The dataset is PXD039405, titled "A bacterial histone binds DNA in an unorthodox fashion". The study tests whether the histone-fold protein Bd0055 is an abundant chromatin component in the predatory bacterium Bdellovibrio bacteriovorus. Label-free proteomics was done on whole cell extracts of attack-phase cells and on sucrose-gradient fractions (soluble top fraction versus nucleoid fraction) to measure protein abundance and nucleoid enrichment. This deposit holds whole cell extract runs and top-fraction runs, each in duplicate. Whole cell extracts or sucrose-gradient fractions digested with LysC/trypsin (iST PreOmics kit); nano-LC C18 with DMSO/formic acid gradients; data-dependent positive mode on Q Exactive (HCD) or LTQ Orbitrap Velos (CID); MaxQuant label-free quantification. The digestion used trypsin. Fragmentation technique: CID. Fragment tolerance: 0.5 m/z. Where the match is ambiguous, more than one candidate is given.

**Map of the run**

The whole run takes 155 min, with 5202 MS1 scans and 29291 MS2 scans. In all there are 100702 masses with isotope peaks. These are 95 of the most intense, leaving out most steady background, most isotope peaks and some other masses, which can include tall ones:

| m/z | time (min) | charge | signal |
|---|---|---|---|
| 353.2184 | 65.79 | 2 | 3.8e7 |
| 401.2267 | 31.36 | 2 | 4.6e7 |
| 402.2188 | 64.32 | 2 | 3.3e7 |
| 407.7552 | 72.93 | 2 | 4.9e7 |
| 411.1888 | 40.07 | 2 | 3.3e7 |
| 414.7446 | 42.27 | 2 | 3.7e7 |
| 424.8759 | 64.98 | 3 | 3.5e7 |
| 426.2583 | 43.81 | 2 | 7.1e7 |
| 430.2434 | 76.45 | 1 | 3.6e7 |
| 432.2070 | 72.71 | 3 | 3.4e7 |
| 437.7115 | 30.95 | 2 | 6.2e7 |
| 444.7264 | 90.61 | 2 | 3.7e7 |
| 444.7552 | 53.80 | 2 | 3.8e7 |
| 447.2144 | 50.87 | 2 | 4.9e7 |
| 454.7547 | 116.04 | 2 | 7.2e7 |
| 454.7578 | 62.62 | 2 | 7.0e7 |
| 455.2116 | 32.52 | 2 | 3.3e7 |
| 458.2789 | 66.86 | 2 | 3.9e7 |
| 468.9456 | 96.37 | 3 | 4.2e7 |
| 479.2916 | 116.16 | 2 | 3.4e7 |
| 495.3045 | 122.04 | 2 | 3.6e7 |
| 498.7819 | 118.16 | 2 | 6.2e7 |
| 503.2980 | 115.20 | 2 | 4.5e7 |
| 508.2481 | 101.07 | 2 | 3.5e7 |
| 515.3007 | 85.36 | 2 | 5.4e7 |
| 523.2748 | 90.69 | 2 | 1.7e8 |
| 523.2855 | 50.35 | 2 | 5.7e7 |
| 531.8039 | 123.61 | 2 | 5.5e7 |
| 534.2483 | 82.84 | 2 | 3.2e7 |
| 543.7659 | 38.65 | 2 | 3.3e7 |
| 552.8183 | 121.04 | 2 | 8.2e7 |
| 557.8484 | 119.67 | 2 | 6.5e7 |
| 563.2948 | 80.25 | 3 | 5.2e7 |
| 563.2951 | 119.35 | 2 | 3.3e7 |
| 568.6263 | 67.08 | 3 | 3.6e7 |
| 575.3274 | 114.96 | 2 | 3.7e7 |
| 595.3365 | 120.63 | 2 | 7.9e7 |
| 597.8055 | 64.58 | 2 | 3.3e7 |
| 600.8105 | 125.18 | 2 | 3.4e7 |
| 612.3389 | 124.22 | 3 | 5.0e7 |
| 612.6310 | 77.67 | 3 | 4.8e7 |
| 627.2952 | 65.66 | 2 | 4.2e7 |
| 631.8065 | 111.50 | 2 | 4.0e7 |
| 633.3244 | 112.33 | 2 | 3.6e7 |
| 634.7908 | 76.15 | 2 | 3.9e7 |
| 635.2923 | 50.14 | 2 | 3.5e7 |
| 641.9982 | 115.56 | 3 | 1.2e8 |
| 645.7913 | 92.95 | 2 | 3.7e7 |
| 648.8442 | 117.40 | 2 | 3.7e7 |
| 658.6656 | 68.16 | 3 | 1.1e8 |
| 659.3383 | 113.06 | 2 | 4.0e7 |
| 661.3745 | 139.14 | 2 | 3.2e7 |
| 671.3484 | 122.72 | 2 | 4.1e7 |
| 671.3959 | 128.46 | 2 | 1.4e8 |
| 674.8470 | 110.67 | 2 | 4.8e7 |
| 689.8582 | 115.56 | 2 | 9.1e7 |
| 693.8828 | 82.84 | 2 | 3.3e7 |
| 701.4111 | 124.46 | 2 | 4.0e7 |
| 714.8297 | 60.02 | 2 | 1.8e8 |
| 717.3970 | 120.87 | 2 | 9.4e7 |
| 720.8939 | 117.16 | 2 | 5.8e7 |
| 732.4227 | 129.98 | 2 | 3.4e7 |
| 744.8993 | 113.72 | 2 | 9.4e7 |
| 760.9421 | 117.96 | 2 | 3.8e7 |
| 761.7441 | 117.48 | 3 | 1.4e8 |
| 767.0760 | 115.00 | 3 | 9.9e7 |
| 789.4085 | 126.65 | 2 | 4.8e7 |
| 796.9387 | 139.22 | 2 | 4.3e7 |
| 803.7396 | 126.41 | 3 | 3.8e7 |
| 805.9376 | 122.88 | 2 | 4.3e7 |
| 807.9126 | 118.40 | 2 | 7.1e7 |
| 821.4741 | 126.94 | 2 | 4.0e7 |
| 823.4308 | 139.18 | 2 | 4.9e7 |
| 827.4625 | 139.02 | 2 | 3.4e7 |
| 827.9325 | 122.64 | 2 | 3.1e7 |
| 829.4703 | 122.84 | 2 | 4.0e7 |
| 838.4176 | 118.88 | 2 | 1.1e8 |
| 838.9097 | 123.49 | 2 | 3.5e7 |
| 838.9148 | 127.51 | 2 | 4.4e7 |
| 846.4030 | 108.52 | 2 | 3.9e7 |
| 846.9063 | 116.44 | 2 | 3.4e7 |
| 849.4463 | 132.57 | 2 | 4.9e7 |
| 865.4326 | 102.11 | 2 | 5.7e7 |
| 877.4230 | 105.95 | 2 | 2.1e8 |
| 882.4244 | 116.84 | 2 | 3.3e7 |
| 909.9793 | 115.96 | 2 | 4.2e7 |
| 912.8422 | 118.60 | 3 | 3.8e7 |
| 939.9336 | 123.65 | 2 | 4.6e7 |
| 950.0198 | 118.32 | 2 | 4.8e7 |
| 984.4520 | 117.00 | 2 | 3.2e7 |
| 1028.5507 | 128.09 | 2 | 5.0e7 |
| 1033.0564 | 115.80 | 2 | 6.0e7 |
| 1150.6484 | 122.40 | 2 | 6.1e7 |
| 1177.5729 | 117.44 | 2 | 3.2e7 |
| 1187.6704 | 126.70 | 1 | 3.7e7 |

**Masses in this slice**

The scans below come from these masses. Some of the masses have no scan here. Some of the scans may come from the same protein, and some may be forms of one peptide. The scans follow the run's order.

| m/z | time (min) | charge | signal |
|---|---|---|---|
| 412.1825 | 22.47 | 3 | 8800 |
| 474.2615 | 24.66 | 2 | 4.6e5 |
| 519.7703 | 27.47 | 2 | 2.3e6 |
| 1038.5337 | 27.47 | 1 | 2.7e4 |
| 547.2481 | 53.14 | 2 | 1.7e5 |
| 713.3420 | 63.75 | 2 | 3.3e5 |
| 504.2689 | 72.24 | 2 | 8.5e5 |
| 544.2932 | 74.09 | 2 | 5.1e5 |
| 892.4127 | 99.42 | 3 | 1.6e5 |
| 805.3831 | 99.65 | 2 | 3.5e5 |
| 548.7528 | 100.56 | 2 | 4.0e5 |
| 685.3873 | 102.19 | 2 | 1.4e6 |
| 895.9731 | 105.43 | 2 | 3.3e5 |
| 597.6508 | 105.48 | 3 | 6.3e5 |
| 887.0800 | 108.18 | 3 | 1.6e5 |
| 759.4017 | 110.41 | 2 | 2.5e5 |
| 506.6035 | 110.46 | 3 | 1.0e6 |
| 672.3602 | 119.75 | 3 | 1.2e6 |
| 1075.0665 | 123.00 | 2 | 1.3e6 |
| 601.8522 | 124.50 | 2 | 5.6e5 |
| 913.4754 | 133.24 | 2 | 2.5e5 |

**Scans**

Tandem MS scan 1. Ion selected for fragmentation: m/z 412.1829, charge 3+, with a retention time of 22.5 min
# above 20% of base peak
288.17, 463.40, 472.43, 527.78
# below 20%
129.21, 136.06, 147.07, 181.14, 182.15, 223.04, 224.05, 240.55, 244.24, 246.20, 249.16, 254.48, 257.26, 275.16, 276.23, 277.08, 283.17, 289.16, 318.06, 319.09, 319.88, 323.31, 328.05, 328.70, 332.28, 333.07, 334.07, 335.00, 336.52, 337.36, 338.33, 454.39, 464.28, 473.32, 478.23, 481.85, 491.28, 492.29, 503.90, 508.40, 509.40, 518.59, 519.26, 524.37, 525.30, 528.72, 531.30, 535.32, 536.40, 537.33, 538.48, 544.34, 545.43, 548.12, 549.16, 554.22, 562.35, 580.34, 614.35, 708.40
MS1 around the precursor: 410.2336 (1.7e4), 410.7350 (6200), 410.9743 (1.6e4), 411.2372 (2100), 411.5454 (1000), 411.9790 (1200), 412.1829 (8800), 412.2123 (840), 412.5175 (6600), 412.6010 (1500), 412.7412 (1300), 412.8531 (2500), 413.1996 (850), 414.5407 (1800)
Marked peaks:
ion	m/z
immonium Y	136.06
y1	147.07
y5^2	246.20
y3	275.16
b5^2	337.36
y9-H2O^2	463.40
y9^2	472.43
y5	491.28
y6	562.35
First choice: YQEDHASEGAK
Posterior probability: 0.55

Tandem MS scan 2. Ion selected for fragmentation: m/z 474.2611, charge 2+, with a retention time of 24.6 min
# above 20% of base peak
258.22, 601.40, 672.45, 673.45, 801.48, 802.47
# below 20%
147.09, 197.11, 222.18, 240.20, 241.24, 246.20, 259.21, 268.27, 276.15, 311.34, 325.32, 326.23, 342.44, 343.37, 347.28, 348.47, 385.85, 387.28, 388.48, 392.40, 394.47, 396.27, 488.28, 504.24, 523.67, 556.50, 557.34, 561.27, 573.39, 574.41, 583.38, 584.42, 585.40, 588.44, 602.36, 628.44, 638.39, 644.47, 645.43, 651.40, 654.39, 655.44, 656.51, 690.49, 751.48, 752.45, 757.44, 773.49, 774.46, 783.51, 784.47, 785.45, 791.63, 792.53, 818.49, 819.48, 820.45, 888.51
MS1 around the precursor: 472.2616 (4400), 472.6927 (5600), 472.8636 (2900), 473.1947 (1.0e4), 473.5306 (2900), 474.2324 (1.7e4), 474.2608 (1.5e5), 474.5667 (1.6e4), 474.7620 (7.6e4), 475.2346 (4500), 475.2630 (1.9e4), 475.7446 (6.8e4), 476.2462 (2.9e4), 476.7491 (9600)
Marked peaks:
ion	m/z
y1	147.09
b2-H2O	240.20
b2	258.22
y2	276.15
y3	347.28
b3	387.28
b3 isotope	388.48
y7^2	396.27
b4	488.28
y5	561.27
a5	573.39
b5-H2O	583.38
b5-NH3	584.42
b5	601.40
b5 isotope	602.36
a6	644.47
b6-H2O	654.39
b6-NH3	655.44
b6-NH3 isotope	656.51
b6	672.45
y6	690.49
y7-H2O or a7	773.49
b7-H2O	783.51
b7-NH3	784.47
b7-NH3 isotope	785.45
b7	801.48
b7 isotope	802.47
First choice: RTETLAEK
Posterior probability: 0.99

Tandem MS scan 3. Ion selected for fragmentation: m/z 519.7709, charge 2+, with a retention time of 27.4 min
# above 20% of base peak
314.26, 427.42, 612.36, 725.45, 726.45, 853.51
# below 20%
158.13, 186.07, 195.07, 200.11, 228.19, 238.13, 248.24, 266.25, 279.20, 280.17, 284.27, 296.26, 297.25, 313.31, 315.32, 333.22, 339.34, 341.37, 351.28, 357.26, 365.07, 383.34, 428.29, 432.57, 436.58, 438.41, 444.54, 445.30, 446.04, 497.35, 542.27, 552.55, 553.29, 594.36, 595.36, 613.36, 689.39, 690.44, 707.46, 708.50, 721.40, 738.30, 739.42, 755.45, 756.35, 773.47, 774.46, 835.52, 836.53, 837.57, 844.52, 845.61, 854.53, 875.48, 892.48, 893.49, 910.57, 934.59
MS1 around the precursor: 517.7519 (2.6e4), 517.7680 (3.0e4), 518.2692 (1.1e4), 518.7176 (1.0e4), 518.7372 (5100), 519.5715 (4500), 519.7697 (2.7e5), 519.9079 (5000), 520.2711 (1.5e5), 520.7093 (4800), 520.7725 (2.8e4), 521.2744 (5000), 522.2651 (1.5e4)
Marked peaks:
ion	m/z
a2	158.13
b2	186.07
y2-H2O	266.25
y2	284.27
b3-H2O	296.26
b3-NH3	297.25
b3	314.26
y3	383.34
y7^2 or b4	427.42
y4	497.35
b5	542.27
y5-H2O	594.36
y5	612.36
y5 isotope	613.36
y6-H2O	707.46
y6-H2O isotope	708.50
y6	725.45
y6 isotope	726.45
b7-NH3	738.30
b7-NH3 isotope	739.42
b7	755.45
b7 isotope	756.35
y7-H2O	835.52
y7-NH3	836.53
y7-NH3 isotope	837.57
y7	853.51
y7 isotope	854.53
b8-NH3	875.48
b8	892.48
b8 isotope	893.49
First choice: NAQLDNVHK
Posterior probability: 0.99

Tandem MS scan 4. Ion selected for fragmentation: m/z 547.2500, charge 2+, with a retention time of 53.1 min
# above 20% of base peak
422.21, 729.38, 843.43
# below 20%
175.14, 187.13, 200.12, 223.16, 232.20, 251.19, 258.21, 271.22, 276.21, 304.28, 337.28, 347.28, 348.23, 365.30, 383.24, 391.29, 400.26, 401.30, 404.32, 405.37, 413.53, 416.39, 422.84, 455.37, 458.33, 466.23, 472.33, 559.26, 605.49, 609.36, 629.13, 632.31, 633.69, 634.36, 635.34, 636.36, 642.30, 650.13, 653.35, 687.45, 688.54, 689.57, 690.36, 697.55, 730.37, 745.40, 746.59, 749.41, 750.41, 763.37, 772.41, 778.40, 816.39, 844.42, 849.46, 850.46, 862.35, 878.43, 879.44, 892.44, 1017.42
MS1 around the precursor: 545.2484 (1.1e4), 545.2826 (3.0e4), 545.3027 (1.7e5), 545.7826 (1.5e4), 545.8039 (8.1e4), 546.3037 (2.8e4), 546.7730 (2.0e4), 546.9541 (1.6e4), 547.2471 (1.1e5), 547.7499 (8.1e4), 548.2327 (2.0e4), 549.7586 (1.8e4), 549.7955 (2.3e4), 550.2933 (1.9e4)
Marked peaks:
ion	m/z
y1	175.14
a2	223.16
y2	232.20
b2	251.19
a3	337.28
y3	347.28
b3 or y7^2	365.30
y4	404.32
y4 isotope	405.37
y8-H2O^2	413.53
y8^2	422.21
b5-H2O	559.26
y6	632.31
b6	690.36
y7	729.38
y8	843.43
b8	862.35
First choice: SYNPDLGDGR
Posterior probability: 0.99

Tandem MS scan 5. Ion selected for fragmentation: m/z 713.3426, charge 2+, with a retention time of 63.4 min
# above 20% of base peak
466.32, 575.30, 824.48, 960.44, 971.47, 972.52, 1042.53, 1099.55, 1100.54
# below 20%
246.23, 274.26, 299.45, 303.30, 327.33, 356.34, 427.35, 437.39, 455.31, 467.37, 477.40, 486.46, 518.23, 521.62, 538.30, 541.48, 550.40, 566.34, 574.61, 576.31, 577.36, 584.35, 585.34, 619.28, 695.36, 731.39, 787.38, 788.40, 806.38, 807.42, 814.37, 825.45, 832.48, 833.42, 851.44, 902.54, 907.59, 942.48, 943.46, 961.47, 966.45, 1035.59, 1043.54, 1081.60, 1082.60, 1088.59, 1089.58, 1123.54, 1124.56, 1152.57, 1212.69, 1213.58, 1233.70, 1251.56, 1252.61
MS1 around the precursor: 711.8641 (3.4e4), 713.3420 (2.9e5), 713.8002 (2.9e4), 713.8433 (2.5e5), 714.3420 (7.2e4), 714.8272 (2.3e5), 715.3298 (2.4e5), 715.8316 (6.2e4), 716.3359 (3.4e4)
Marked peaks:
ion	m/z
y2	303.30
b4	327.33
a5	356.34
a6	427.35
b6-H2O	437.39
b6	455.31
y3	466.32
y3 isotope	467.37
y7-H2O^2	477.40
y7^2	486.46
y9^2	550.40
b7-H2O	584.35
y5	695.36
b8	731.39
y6-H2O	806.38
b9-H2O	814.37
y6	824.48
y6 isotope	825.45
b9	832.48
b9 isotope	833.42
b10-H2O	942.48
b10	960.44
b10 isotope	961.47
y7	971.47
y7 isotope	972.52
y8	1042.53
y8 isotope	1043.54
y9-H2O	1081.60
y9-NH3	1082.60
y9	1099.55
y9 isotope	1100.54
b11	1123.54
b11 isotope	1124.56
y10	1212.69
y10 isotope	1213.58
b12-H2O	1233.70
b12	1251.56
b12 isotope	1252.61
First choice: GGVLGAM(+15.99)ETQYQR
Posterior probability: 0.99

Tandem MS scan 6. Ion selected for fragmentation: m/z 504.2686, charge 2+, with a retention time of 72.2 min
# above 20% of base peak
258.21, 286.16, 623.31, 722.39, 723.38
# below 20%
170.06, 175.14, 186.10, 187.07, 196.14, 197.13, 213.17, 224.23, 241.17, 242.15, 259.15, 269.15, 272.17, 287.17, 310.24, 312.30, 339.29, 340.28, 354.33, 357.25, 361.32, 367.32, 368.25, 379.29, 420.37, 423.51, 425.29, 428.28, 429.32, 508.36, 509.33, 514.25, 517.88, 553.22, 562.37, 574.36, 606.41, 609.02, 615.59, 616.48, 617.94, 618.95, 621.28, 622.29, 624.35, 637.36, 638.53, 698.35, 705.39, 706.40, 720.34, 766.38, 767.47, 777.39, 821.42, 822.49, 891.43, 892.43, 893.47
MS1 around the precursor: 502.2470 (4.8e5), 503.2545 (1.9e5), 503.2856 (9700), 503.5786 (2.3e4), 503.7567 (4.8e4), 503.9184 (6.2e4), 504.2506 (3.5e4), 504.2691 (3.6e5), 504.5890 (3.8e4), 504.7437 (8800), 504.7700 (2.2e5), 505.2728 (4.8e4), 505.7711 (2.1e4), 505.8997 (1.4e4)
Marked peaks:
ion	m/z
a2	258.21
b2	286.16
y2	310.24
a3	357.25
b3-H2O	367.32
y5	623.31
y5 isotope	624.35
b6	698.35
y6	722.39
y6 isotope	723.38
y7	821.42
y7 isotope	822.49
First choice: WVVNAQYK
Posterior probability: 0.99

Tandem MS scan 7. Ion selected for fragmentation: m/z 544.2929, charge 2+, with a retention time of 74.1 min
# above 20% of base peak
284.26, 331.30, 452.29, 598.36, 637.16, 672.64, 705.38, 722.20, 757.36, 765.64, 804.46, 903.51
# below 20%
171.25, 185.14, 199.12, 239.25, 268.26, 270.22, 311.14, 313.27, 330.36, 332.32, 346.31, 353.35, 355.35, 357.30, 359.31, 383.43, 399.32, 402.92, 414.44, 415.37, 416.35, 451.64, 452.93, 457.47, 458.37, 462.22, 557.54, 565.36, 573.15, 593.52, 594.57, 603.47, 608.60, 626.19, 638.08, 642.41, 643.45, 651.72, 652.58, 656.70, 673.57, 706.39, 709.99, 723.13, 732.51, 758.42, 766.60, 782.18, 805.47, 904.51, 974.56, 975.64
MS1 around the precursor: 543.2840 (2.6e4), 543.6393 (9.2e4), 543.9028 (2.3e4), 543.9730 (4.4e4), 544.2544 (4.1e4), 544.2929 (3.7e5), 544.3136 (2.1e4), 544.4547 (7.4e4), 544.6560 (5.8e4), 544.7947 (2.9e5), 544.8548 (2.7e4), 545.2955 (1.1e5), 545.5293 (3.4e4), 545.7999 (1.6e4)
Marked peaks:
ion	m/z
b2	185.14
b3	284.26
y3-H2O	313.27
y3	331.30
y6^2	353.35
a4	355.35
b4	383.43
y7^2	402.92
y8^2	452.29
b6	642.41
b6 isotope	643.45
y6	705.38
y6 isotope	706.39
b7	757.36
b7 isotope	758.42
y7	804.46
y7 isotope	805.47
y8	903.51
y8 isotope	904.51
y9	974.56
y9 isotope	975.64
First choice: IAVVC(+57.02)VDPSK
Posterior probability: 0.99

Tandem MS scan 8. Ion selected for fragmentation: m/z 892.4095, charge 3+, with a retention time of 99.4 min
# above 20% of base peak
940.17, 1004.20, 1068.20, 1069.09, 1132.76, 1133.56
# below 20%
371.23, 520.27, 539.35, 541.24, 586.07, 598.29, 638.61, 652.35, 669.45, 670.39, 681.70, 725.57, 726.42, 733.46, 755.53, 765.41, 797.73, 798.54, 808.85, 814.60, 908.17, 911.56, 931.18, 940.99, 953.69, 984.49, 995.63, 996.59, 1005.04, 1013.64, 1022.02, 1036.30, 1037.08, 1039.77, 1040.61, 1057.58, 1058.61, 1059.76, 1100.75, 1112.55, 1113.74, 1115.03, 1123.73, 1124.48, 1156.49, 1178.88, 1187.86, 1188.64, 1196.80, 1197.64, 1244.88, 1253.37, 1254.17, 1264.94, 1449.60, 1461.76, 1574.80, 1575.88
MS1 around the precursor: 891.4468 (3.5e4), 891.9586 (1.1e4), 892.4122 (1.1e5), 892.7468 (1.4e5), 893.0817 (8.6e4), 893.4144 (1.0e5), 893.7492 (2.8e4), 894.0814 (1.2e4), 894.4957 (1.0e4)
Marked peaks:
ion	m/z
b5	541.24
b6	598.29
b7	669.45
b7 isotope	670.39
y12^2	725.57
y15^2	911.56
y16^2	940.17
b10	953.69
y8	984.49
y17^2	1004.20
y18^2	1039.77
y19^2	1068.20
y9	1112.55
y9 isotope	1113.74
y20-H2O^2	1123.73
y20^2	1132.76
y21^2	1196.80
y22^2	1253.37
y12	1449.60
First choice: AVLQEGAQGVC(+57.02)ISSYQGGHM(+15.99)EYFK
Posterior probability: 0.99

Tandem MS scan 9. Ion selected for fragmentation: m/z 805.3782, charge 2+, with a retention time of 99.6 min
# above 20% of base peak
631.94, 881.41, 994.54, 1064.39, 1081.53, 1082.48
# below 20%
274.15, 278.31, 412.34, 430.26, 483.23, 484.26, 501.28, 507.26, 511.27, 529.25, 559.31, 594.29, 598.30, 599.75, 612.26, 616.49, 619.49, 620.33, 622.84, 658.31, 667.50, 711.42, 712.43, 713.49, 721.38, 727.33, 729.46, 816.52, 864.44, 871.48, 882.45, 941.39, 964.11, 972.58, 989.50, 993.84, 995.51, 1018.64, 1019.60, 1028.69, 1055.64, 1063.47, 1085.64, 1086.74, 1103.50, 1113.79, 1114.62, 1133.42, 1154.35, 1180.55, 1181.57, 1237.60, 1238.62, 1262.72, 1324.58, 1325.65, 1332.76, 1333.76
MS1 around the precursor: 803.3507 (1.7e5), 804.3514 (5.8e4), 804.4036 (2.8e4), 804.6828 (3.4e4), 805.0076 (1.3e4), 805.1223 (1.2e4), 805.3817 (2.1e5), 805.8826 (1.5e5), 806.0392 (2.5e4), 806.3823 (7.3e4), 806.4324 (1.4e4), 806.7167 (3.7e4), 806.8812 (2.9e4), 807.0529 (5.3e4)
Marked peaks:
ion	m/z
y2	278.31
b5-H2O	412.34
b5	430.26
a6	501.28
y4	507.26
b6-H2O	511.27
b6	529.25
b7-H2O	598.30
y11^2	619.49
y5	620.33
b8-H2O	711.42
b8-H2O isotope	712.43
y6	721.38
y13^2	727.33
b8	729.46
y7-NH3	864.44
b9-H2O	871.48
y7	881.41
y7 isotope	882.45
b10-H2O	972.58
y8	994.54
y8 isotope	995.51
y9-H2O	1063.47
y9	1081.53
y9 isotope	1082.48
b11-H2O	1085.64
b11	1103.50
y10	1180.55
y10 isotope	1181.57
y11	1237.60
y11 isotope	1238.62
y12	1324.58
y12 isotope	1325.65
b13	1332.76
b13 isotope	1333.76
First choice: VGESGVSIC(+57.02)TLNDMK
Posterior probability: 0.99

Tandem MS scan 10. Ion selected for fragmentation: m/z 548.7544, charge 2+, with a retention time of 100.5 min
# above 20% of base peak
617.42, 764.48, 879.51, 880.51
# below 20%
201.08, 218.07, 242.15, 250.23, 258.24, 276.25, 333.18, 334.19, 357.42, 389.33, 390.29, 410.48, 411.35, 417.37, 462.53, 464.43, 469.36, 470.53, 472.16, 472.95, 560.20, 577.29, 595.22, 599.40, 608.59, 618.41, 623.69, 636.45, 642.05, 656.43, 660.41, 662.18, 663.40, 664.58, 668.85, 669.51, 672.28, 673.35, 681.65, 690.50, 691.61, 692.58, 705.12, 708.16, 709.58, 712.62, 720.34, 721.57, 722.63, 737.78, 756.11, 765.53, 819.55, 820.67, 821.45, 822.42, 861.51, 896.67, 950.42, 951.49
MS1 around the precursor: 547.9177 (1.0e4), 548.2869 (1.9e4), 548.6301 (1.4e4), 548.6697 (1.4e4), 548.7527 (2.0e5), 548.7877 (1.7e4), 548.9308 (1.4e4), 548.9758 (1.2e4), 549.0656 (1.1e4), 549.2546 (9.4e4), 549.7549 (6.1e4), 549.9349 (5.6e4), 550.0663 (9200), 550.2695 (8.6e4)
Marked peaks:
ion	m/z
b2-NH3	201.08
b2	218.07
y2-H2O	258.24
y2	276.25
b3	333.18
y3	389.33
y3 isotope	390.29
b5	595.22
y5	617.42
y5 isotope	618.41
b6	708.16
y6	764.48
y6 isotope	765.53
b7	821.45
b7 isotope	822.42
y7-H2O	861.51
y7	879.51
y7 isotope	880.51
b8	950.42
b8 isotope	951.49
First choice: GC(+57.02)DFDLLEK
Posterior probability: 0.50
Competing matches: GC(+57.02)DFDILEK [0.50]
These differ only by I and L, which have the same mass.

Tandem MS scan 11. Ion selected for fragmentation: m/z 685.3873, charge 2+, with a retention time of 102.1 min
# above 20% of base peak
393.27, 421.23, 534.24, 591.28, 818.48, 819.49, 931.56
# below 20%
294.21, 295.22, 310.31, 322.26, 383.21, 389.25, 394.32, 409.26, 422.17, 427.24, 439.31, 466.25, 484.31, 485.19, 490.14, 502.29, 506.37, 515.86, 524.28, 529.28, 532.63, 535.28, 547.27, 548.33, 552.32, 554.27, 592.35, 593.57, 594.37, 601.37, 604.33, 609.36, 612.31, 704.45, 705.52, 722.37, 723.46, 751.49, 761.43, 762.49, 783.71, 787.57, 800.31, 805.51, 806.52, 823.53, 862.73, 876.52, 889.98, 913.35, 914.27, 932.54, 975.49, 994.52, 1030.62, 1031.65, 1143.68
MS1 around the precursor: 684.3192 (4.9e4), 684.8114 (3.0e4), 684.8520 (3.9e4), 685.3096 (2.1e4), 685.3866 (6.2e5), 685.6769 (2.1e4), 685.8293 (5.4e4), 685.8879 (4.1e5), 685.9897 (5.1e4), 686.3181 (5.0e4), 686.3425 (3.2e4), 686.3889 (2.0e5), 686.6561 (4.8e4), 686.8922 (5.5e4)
Marked peaks:
ion	m/z
y5	389.25
b4-H2O	421.23
b4-H2O isotope	422.17
b4	439.31
y11^2	466.25
y6	490.14
y12^2	515.86
b5-H2O	534.24
b5-H2O isotope	535.28
y7	547.27
y7 isotope	548.33
b5	552.32
b6-H2O	591.28
b7-H2O	704.45
b7-H2O isotope	705.52
b7	722.37
b7 isotope	723.46
y9	761.43
y9 isotope	762.49
b8-H2O	805.51
b8-H2O isotope	806.52
y10	818.48
y10 isotope	819.49
b8	823.53
y11	931.56
y11 isotope	932.54
y12	1030.62
y12 isotope	1031.65
First choice: EPLVLGITGTGGAGK
Posterior probability: 0.99

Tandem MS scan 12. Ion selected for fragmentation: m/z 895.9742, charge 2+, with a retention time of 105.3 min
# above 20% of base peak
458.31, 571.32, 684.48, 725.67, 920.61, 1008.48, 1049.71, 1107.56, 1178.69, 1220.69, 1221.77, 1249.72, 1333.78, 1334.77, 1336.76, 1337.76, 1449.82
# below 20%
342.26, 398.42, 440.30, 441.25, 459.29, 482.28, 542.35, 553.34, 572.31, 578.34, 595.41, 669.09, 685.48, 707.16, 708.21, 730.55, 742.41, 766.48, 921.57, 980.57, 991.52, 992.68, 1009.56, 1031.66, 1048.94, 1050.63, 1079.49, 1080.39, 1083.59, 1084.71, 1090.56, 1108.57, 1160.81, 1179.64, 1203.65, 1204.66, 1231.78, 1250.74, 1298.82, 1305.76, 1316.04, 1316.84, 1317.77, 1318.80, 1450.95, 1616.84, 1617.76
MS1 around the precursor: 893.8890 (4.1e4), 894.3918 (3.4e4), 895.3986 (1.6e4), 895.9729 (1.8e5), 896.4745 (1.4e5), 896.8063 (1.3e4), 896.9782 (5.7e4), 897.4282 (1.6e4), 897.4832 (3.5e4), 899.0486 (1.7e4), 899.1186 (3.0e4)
Marked peaks:
ion	m/z
b3	342.26
y4-H2O	440.30
y4-NH3	441.25
y4	458.31
y4 isotope	459.29
b5	542.35
y5-H2O	553.34
y5	571.32
y5 isotope	572.31
b6-H2O	595.41
y12^2	669.09
y6	684.48
y6 isotope	685.48
y13^2	725.67
b7	742.41
y7-NH3	766.48
y8	920.61
y8 isotope	921.57
a9	980.57
b9-NH3	991.52
b9	1008.48
b9 isotope	1009.56
y9-H2O	1031.66
y9	1049.71
y9 isotope	1050.63
b10-NH3	1090.56
b10	1107.56
b10 isotope	1108.57
y10-H2O	1160.81
y10	1178.69
y10 isotope	1179.64
b11-NH3	1203.65
b11-NH3 isotope	1204.66
b11	1220.69
b11 isotope	1221.77
y11-H2O	1231.78
y11	1249.72
y11 isotope	1250.74
a12	1305.76
b12-NH3	1316.84
b12-NH3 isotope	1317.77
y12-H2O	1318.80
b12	1333.78
b12 isotope	1334.77
y12	1336.76
y12 isotope	1337.76
y13	1449.82
y13 isotope	1450.95
b15	1616.84
b15 isotope	1617.76
First choice: NNILSAEEHVIIPADR
Posterior probability: 0.99

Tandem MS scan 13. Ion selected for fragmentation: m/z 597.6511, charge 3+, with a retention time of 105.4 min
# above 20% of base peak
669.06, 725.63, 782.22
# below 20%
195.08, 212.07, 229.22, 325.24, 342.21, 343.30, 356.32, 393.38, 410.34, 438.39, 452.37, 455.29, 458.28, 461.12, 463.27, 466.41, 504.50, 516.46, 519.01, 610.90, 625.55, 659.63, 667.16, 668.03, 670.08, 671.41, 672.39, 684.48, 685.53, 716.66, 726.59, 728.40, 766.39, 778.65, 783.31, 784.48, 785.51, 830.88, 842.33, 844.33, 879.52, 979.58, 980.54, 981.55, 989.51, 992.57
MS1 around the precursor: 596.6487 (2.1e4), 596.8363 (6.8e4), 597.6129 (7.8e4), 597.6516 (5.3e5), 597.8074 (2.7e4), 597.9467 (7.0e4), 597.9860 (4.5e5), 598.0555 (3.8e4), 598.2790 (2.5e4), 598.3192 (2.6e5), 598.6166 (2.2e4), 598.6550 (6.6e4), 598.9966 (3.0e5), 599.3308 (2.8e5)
Same neutral mass as scan 12, in a different charge state and at about the same time. The peaks in common include that scan's b3, y4, y6, y12^2 and y13^2.
Marked peaks:
ion	m/z
b2	229.22
b3	342.21
y4	458.28
b11^2	610.90
y11^2	625.55
y12^2	669.06
y6	684.48
y6 isotope	685.53
y13^2	725.63
y14^2	782.22
First choice: NNILSAEEHVIIPADR
Posterior probability: 0.99

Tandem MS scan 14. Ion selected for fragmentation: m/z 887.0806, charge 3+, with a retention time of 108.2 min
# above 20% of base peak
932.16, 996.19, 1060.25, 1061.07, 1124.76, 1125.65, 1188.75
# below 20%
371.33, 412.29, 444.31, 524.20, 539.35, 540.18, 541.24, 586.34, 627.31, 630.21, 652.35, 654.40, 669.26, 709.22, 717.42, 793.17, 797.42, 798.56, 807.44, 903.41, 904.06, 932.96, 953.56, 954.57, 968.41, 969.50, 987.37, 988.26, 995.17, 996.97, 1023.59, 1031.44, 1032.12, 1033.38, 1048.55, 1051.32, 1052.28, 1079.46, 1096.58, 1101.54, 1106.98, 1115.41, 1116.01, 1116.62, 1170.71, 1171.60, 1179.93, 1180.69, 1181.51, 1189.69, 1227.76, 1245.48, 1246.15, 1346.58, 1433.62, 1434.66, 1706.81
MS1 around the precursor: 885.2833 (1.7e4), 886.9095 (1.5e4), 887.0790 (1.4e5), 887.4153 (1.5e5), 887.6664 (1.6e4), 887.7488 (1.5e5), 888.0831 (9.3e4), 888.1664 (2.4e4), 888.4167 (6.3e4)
Against scan 8, this peptide measures about 15.99 Da lighter. The peaks in common include scan 8's b5, b7 and b10. Moved by the same mass, divided by the ion's charge: scan 8's y8 to 968.41, y12 to 1433.62, y16^2 to 932.16, y17^2 to 996.19, y18^2 to 1031.44.
Marked peaks:
ion	m/z
b4	412.29
b5	541.24
y4	586.34
b7-NH3	652.35
b7	669.26
y5 or y12^2	717.42
y21^3	793.17
b8	797.42
b8 isotope	798.56
y16^2	932.16
b10	953.56
b10 isotope	954.57
y8	968.41
y8 isotope	969.50
y17-H2O^2 or y17-NH3^2	987.37
y17^2	996.19
y18^2	1031.44
y19^2	1060.25
y20^2	1124.76
y21-H2O^2 or y21-NH3^2	1179.93
y21^2	1188.75
y22^2	1245.48
y11	1346.58
y12	1433.62
y12 isotope	1434.66
y14	1706.81
First choice: AVLQEGAQGVC(+57.02)ISSYQGGHMEYFK
Posterior probability: 0.99

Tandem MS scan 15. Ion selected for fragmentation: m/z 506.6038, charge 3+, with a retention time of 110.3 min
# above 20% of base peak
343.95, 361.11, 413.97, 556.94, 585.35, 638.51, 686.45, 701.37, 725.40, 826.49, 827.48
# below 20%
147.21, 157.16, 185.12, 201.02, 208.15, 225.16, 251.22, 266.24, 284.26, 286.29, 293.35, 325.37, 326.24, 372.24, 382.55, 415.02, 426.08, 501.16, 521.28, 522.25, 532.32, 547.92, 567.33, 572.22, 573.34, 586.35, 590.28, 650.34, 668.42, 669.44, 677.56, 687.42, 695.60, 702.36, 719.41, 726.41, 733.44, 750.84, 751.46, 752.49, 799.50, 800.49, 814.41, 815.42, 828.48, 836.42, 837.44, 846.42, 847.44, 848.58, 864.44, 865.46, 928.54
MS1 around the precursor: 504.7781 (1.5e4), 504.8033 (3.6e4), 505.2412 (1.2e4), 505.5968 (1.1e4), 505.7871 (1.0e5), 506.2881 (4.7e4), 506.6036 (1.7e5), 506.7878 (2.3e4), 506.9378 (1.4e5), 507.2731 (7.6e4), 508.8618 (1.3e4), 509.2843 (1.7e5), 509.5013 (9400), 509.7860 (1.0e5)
Marked peaks:
ion	m/z
y1	147.21
b2-H2O	225.16
y2	284.26
y6^2	343.95
y10^2	556.94
y5-H2O	567.33
b5-H2O	572.22
y5	585.35
y5 isotope	586.35
b5	590.28
y11^2	638.51
y6-H2O	668.42
y6-H2O isotope	669.44
b12-H2O^2	677.56
y6 or b12^2	686.45
y12^2	695.60
b6-H2O	701.37
b6-H2O isotope	702.36
b6	719.41
y7	799.50
y7 isotope	800.49
b7-H2O	814.41
b7-H2O isotope	815.42
y8	928.54
First choice: QNYLAEITSTIHK
Posterior probability: 0.99

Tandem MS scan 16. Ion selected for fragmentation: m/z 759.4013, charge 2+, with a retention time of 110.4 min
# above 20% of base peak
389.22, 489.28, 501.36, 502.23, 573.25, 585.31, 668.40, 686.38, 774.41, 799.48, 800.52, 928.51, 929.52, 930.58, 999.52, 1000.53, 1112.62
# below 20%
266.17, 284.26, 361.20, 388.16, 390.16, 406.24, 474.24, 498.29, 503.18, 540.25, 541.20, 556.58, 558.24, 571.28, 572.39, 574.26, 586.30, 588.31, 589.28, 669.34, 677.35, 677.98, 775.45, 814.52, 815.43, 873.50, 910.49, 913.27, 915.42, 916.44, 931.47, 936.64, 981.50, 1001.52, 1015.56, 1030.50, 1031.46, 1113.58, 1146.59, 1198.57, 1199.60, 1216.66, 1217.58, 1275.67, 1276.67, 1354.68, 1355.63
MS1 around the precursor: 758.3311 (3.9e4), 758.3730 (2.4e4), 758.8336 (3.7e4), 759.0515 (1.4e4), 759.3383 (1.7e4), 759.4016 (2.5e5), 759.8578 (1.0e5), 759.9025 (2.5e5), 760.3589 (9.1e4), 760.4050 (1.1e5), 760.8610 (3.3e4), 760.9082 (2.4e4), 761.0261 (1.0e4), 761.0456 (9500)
The same neutral mass as scan 15, in a different charge state and at about the same time. The peaks in common include scan 15's y2, y5, y7 and y8.
Marked peaks:
ion	m/z
y2-H2O	266.17
y2	284.26
b3-H2O	388.16
b3-NH3	389.22
b3-NH3 isotope	390.16
b3	406.24
y4	498.29
b4-NH3	502.23
b4-NH3 isotope	503.18
b5-NH3	573.25
b5-NH3 isotope	574.26
y5	585.31
y5 isotope	586.30
y6-H2O	668.40
y6	686.38
y7	799.48
y7 isotope	800.52
y8-H2O	910.49
b8-H2O	915.42
b8-NH3	916.44
y8	928.51
y8 isotope	929.52
y9-H2O	981.50
y9	999.52
y9 isotope	1000.53
y10	1112.62
y10 isotope	1113.58
b11-H2O	1216.66
y11	1275.67
y11 isotope	1276.67
b12-NH3	1354.68
b12-NH3 isotope	1355.63
First choice: QNYLAEITSTIHK
Posterior probability: 0.99

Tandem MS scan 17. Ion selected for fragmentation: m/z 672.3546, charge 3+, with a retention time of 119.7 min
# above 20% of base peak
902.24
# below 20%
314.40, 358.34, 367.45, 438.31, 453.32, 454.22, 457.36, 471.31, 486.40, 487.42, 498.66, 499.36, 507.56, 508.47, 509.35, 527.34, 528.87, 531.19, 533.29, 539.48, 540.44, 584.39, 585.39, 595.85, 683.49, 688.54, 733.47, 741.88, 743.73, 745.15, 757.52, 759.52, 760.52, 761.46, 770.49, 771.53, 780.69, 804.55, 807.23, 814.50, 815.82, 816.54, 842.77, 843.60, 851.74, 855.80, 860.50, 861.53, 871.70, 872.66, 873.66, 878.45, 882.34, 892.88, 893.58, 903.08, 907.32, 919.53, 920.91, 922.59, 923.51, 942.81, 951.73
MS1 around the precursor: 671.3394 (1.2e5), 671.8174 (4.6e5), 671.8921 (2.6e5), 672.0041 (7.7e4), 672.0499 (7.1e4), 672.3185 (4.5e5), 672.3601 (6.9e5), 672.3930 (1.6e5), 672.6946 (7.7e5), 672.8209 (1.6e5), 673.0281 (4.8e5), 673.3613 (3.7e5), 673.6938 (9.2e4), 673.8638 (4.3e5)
Marked peaks:
ion	m/z
b6	527.34
y9^2	528.87
y4	533.29
y12^2	688.54
y6	733.47
y13^2	745.15
a8	759.52
y14^2	780.69
y15^2	815.82
y16^2	851.74
y17^2	902.24
y18^2	951.73
First choice: IVTAAALFDGHDASINIMR
Posterior probability: 0.90

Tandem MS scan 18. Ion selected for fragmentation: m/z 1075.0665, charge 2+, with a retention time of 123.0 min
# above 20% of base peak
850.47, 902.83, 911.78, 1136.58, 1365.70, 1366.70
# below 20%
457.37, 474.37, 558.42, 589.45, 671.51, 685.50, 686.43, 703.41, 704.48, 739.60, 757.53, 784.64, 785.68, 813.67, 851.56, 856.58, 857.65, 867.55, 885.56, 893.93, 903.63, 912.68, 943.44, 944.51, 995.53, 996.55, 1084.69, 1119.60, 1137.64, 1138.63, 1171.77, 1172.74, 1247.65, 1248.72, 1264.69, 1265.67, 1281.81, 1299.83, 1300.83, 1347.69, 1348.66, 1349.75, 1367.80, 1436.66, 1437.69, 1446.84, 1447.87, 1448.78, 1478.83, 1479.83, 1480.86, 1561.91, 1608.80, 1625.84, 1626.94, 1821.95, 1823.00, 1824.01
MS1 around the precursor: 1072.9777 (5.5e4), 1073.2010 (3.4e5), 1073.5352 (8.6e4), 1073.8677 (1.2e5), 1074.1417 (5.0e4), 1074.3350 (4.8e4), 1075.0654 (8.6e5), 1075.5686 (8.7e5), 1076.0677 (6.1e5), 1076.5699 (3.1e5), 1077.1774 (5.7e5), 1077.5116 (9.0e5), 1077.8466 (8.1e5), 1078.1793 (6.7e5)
Marked peaks:
ion	m/z
y5-NH3	457.37
y5	474.37
y6	589.45
b6	671.51
y7-H2O	685.50
y7	703.41
y7 isotope	704.48
b7	784.64
y15^2	813.67
y8	850.47
y8 isotope	851.56
b8-H2O	867.55
b8	885.56
y17-H2O^2	902.83
y17^2	911.78
b9-H2O	995.53
b10	1084.69
y11-NH3	1119.60
y11	1136.58
y11 isotope	1137.64
b11	1171.77
y12-NH3	1247.65
y12-NH3 isotope	1248.72
y12	1264.69
y12 isotope	1265.67
b12-H2O	1281.81
b12	1299.83
b12 isotope	1300.83
y13-H2O	1347.69
y13-NH3	1348.66
y13-NH3 isotope	1349.75
y13	1365.70
y13 isotope	1366.70
b13	1446.84
y14	1478.83
y14 isotope	1479.83
y15-NH3	1608.80
y15	1625.84
y17	1821.95
First choice: VQ(+0.98)VPVFLTQASQFNDGGVNK
Posterior probability: 0.90

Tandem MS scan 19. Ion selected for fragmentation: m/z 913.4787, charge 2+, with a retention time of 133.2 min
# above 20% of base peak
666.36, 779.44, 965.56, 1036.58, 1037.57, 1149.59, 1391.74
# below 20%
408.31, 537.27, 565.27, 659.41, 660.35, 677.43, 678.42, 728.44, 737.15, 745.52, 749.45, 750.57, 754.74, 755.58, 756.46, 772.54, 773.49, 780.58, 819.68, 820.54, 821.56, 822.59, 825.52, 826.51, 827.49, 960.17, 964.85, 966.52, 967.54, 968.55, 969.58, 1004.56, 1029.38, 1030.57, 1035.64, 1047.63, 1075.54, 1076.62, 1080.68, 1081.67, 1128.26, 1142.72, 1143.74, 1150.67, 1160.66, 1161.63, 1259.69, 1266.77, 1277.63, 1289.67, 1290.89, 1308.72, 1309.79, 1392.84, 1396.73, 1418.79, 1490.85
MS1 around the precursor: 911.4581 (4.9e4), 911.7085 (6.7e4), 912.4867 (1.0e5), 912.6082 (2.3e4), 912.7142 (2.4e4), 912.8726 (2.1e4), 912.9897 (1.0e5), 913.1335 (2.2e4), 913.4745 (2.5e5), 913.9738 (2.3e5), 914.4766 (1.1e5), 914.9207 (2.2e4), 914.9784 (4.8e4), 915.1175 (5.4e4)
Marked peaks:
ion	m/z
y5	565.27
y6-H2O	660.35
y6	678.42
y7	749.45
y7 isotope	750.57
y8	820.54
y9	967.54
b10	1004.56
a11	1047.63
b11	1075.54
b11 isotope	1076.62
y10	1080.68
b13	1259.69
y13	1308.72
First choice: DTVLSGGNIFAALM(+15.99)TAAR at M+2
Posterior probability: 0.90

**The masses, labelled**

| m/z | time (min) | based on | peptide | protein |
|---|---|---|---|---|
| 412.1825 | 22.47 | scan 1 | YQEDHASEGAK (uncertain) | icmF, if the peptide is right |
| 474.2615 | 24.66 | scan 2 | RTETLAEK | icmF |
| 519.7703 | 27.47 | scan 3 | NAQLDNVHK | icmF |
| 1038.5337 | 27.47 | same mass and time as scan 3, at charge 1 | NAQLDNVHK | icmF |
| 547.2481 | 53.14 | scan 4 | SYNPDLGDGR | ydiU |
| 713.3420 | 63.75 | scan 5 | GGVLGAM(+15.99)ETQYQR | icmF |
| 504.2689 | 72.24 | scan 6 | WVVNAQYK | icmF |
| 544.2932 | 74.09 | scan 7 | IAVVC(+57.02)VDPSK | icmF |
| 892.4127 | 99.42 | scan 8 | AVLQEGAQGVC(+57.02)ISSYQGGHM(+15.99)EYFK | icmF |
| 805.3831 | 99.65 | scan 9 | VGESGVSIC(+57.02)TLNDMK | icmF |
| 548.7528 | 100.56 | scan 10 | GC(+57.02)DFDLLEK (I or L uncertain) | icmF |
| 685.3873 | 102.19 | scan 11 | EPLVLGITGTGGAGK | icmF |
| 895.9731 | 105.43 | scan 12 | NNILSAEEHVIIPADR | icmF |
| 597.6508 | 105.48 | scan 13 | NNILSAEEHVIIPADR | icmF |
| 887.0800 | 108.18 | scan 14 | AVLQEGAQGVC(+57.02)ISSYQGGHMEYFK | icmF |
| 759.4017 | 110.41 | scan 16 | QNYLAEITSTIHK | icmF |
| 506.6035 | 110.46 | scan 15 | QNYLAEITSTIHK | icmF |
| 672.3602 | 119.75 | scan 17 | IVTAAALFDGHDASINIMR | icmF |
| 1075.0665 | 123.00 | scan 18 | VQ(+0.98)VPVFLTQASQFNDGGVNK | a variant or close relative of icmF |
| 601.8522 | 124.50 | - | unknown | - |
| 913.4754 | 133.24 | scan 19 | DTVLSGGNIFAALM(+15.99)TAAR at M+2 | icmF |

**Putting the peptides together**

- Scans 2, 3, 5, 6, 7, 8, 9, 10, 11, 12, 13, 14, 15, 16, 17, 18 and 19: 14 peptides of Fused isobutyryl-CoA mutase (icmF, Q6MLZ8) or of its close relatives. Scan 1 may belong here too.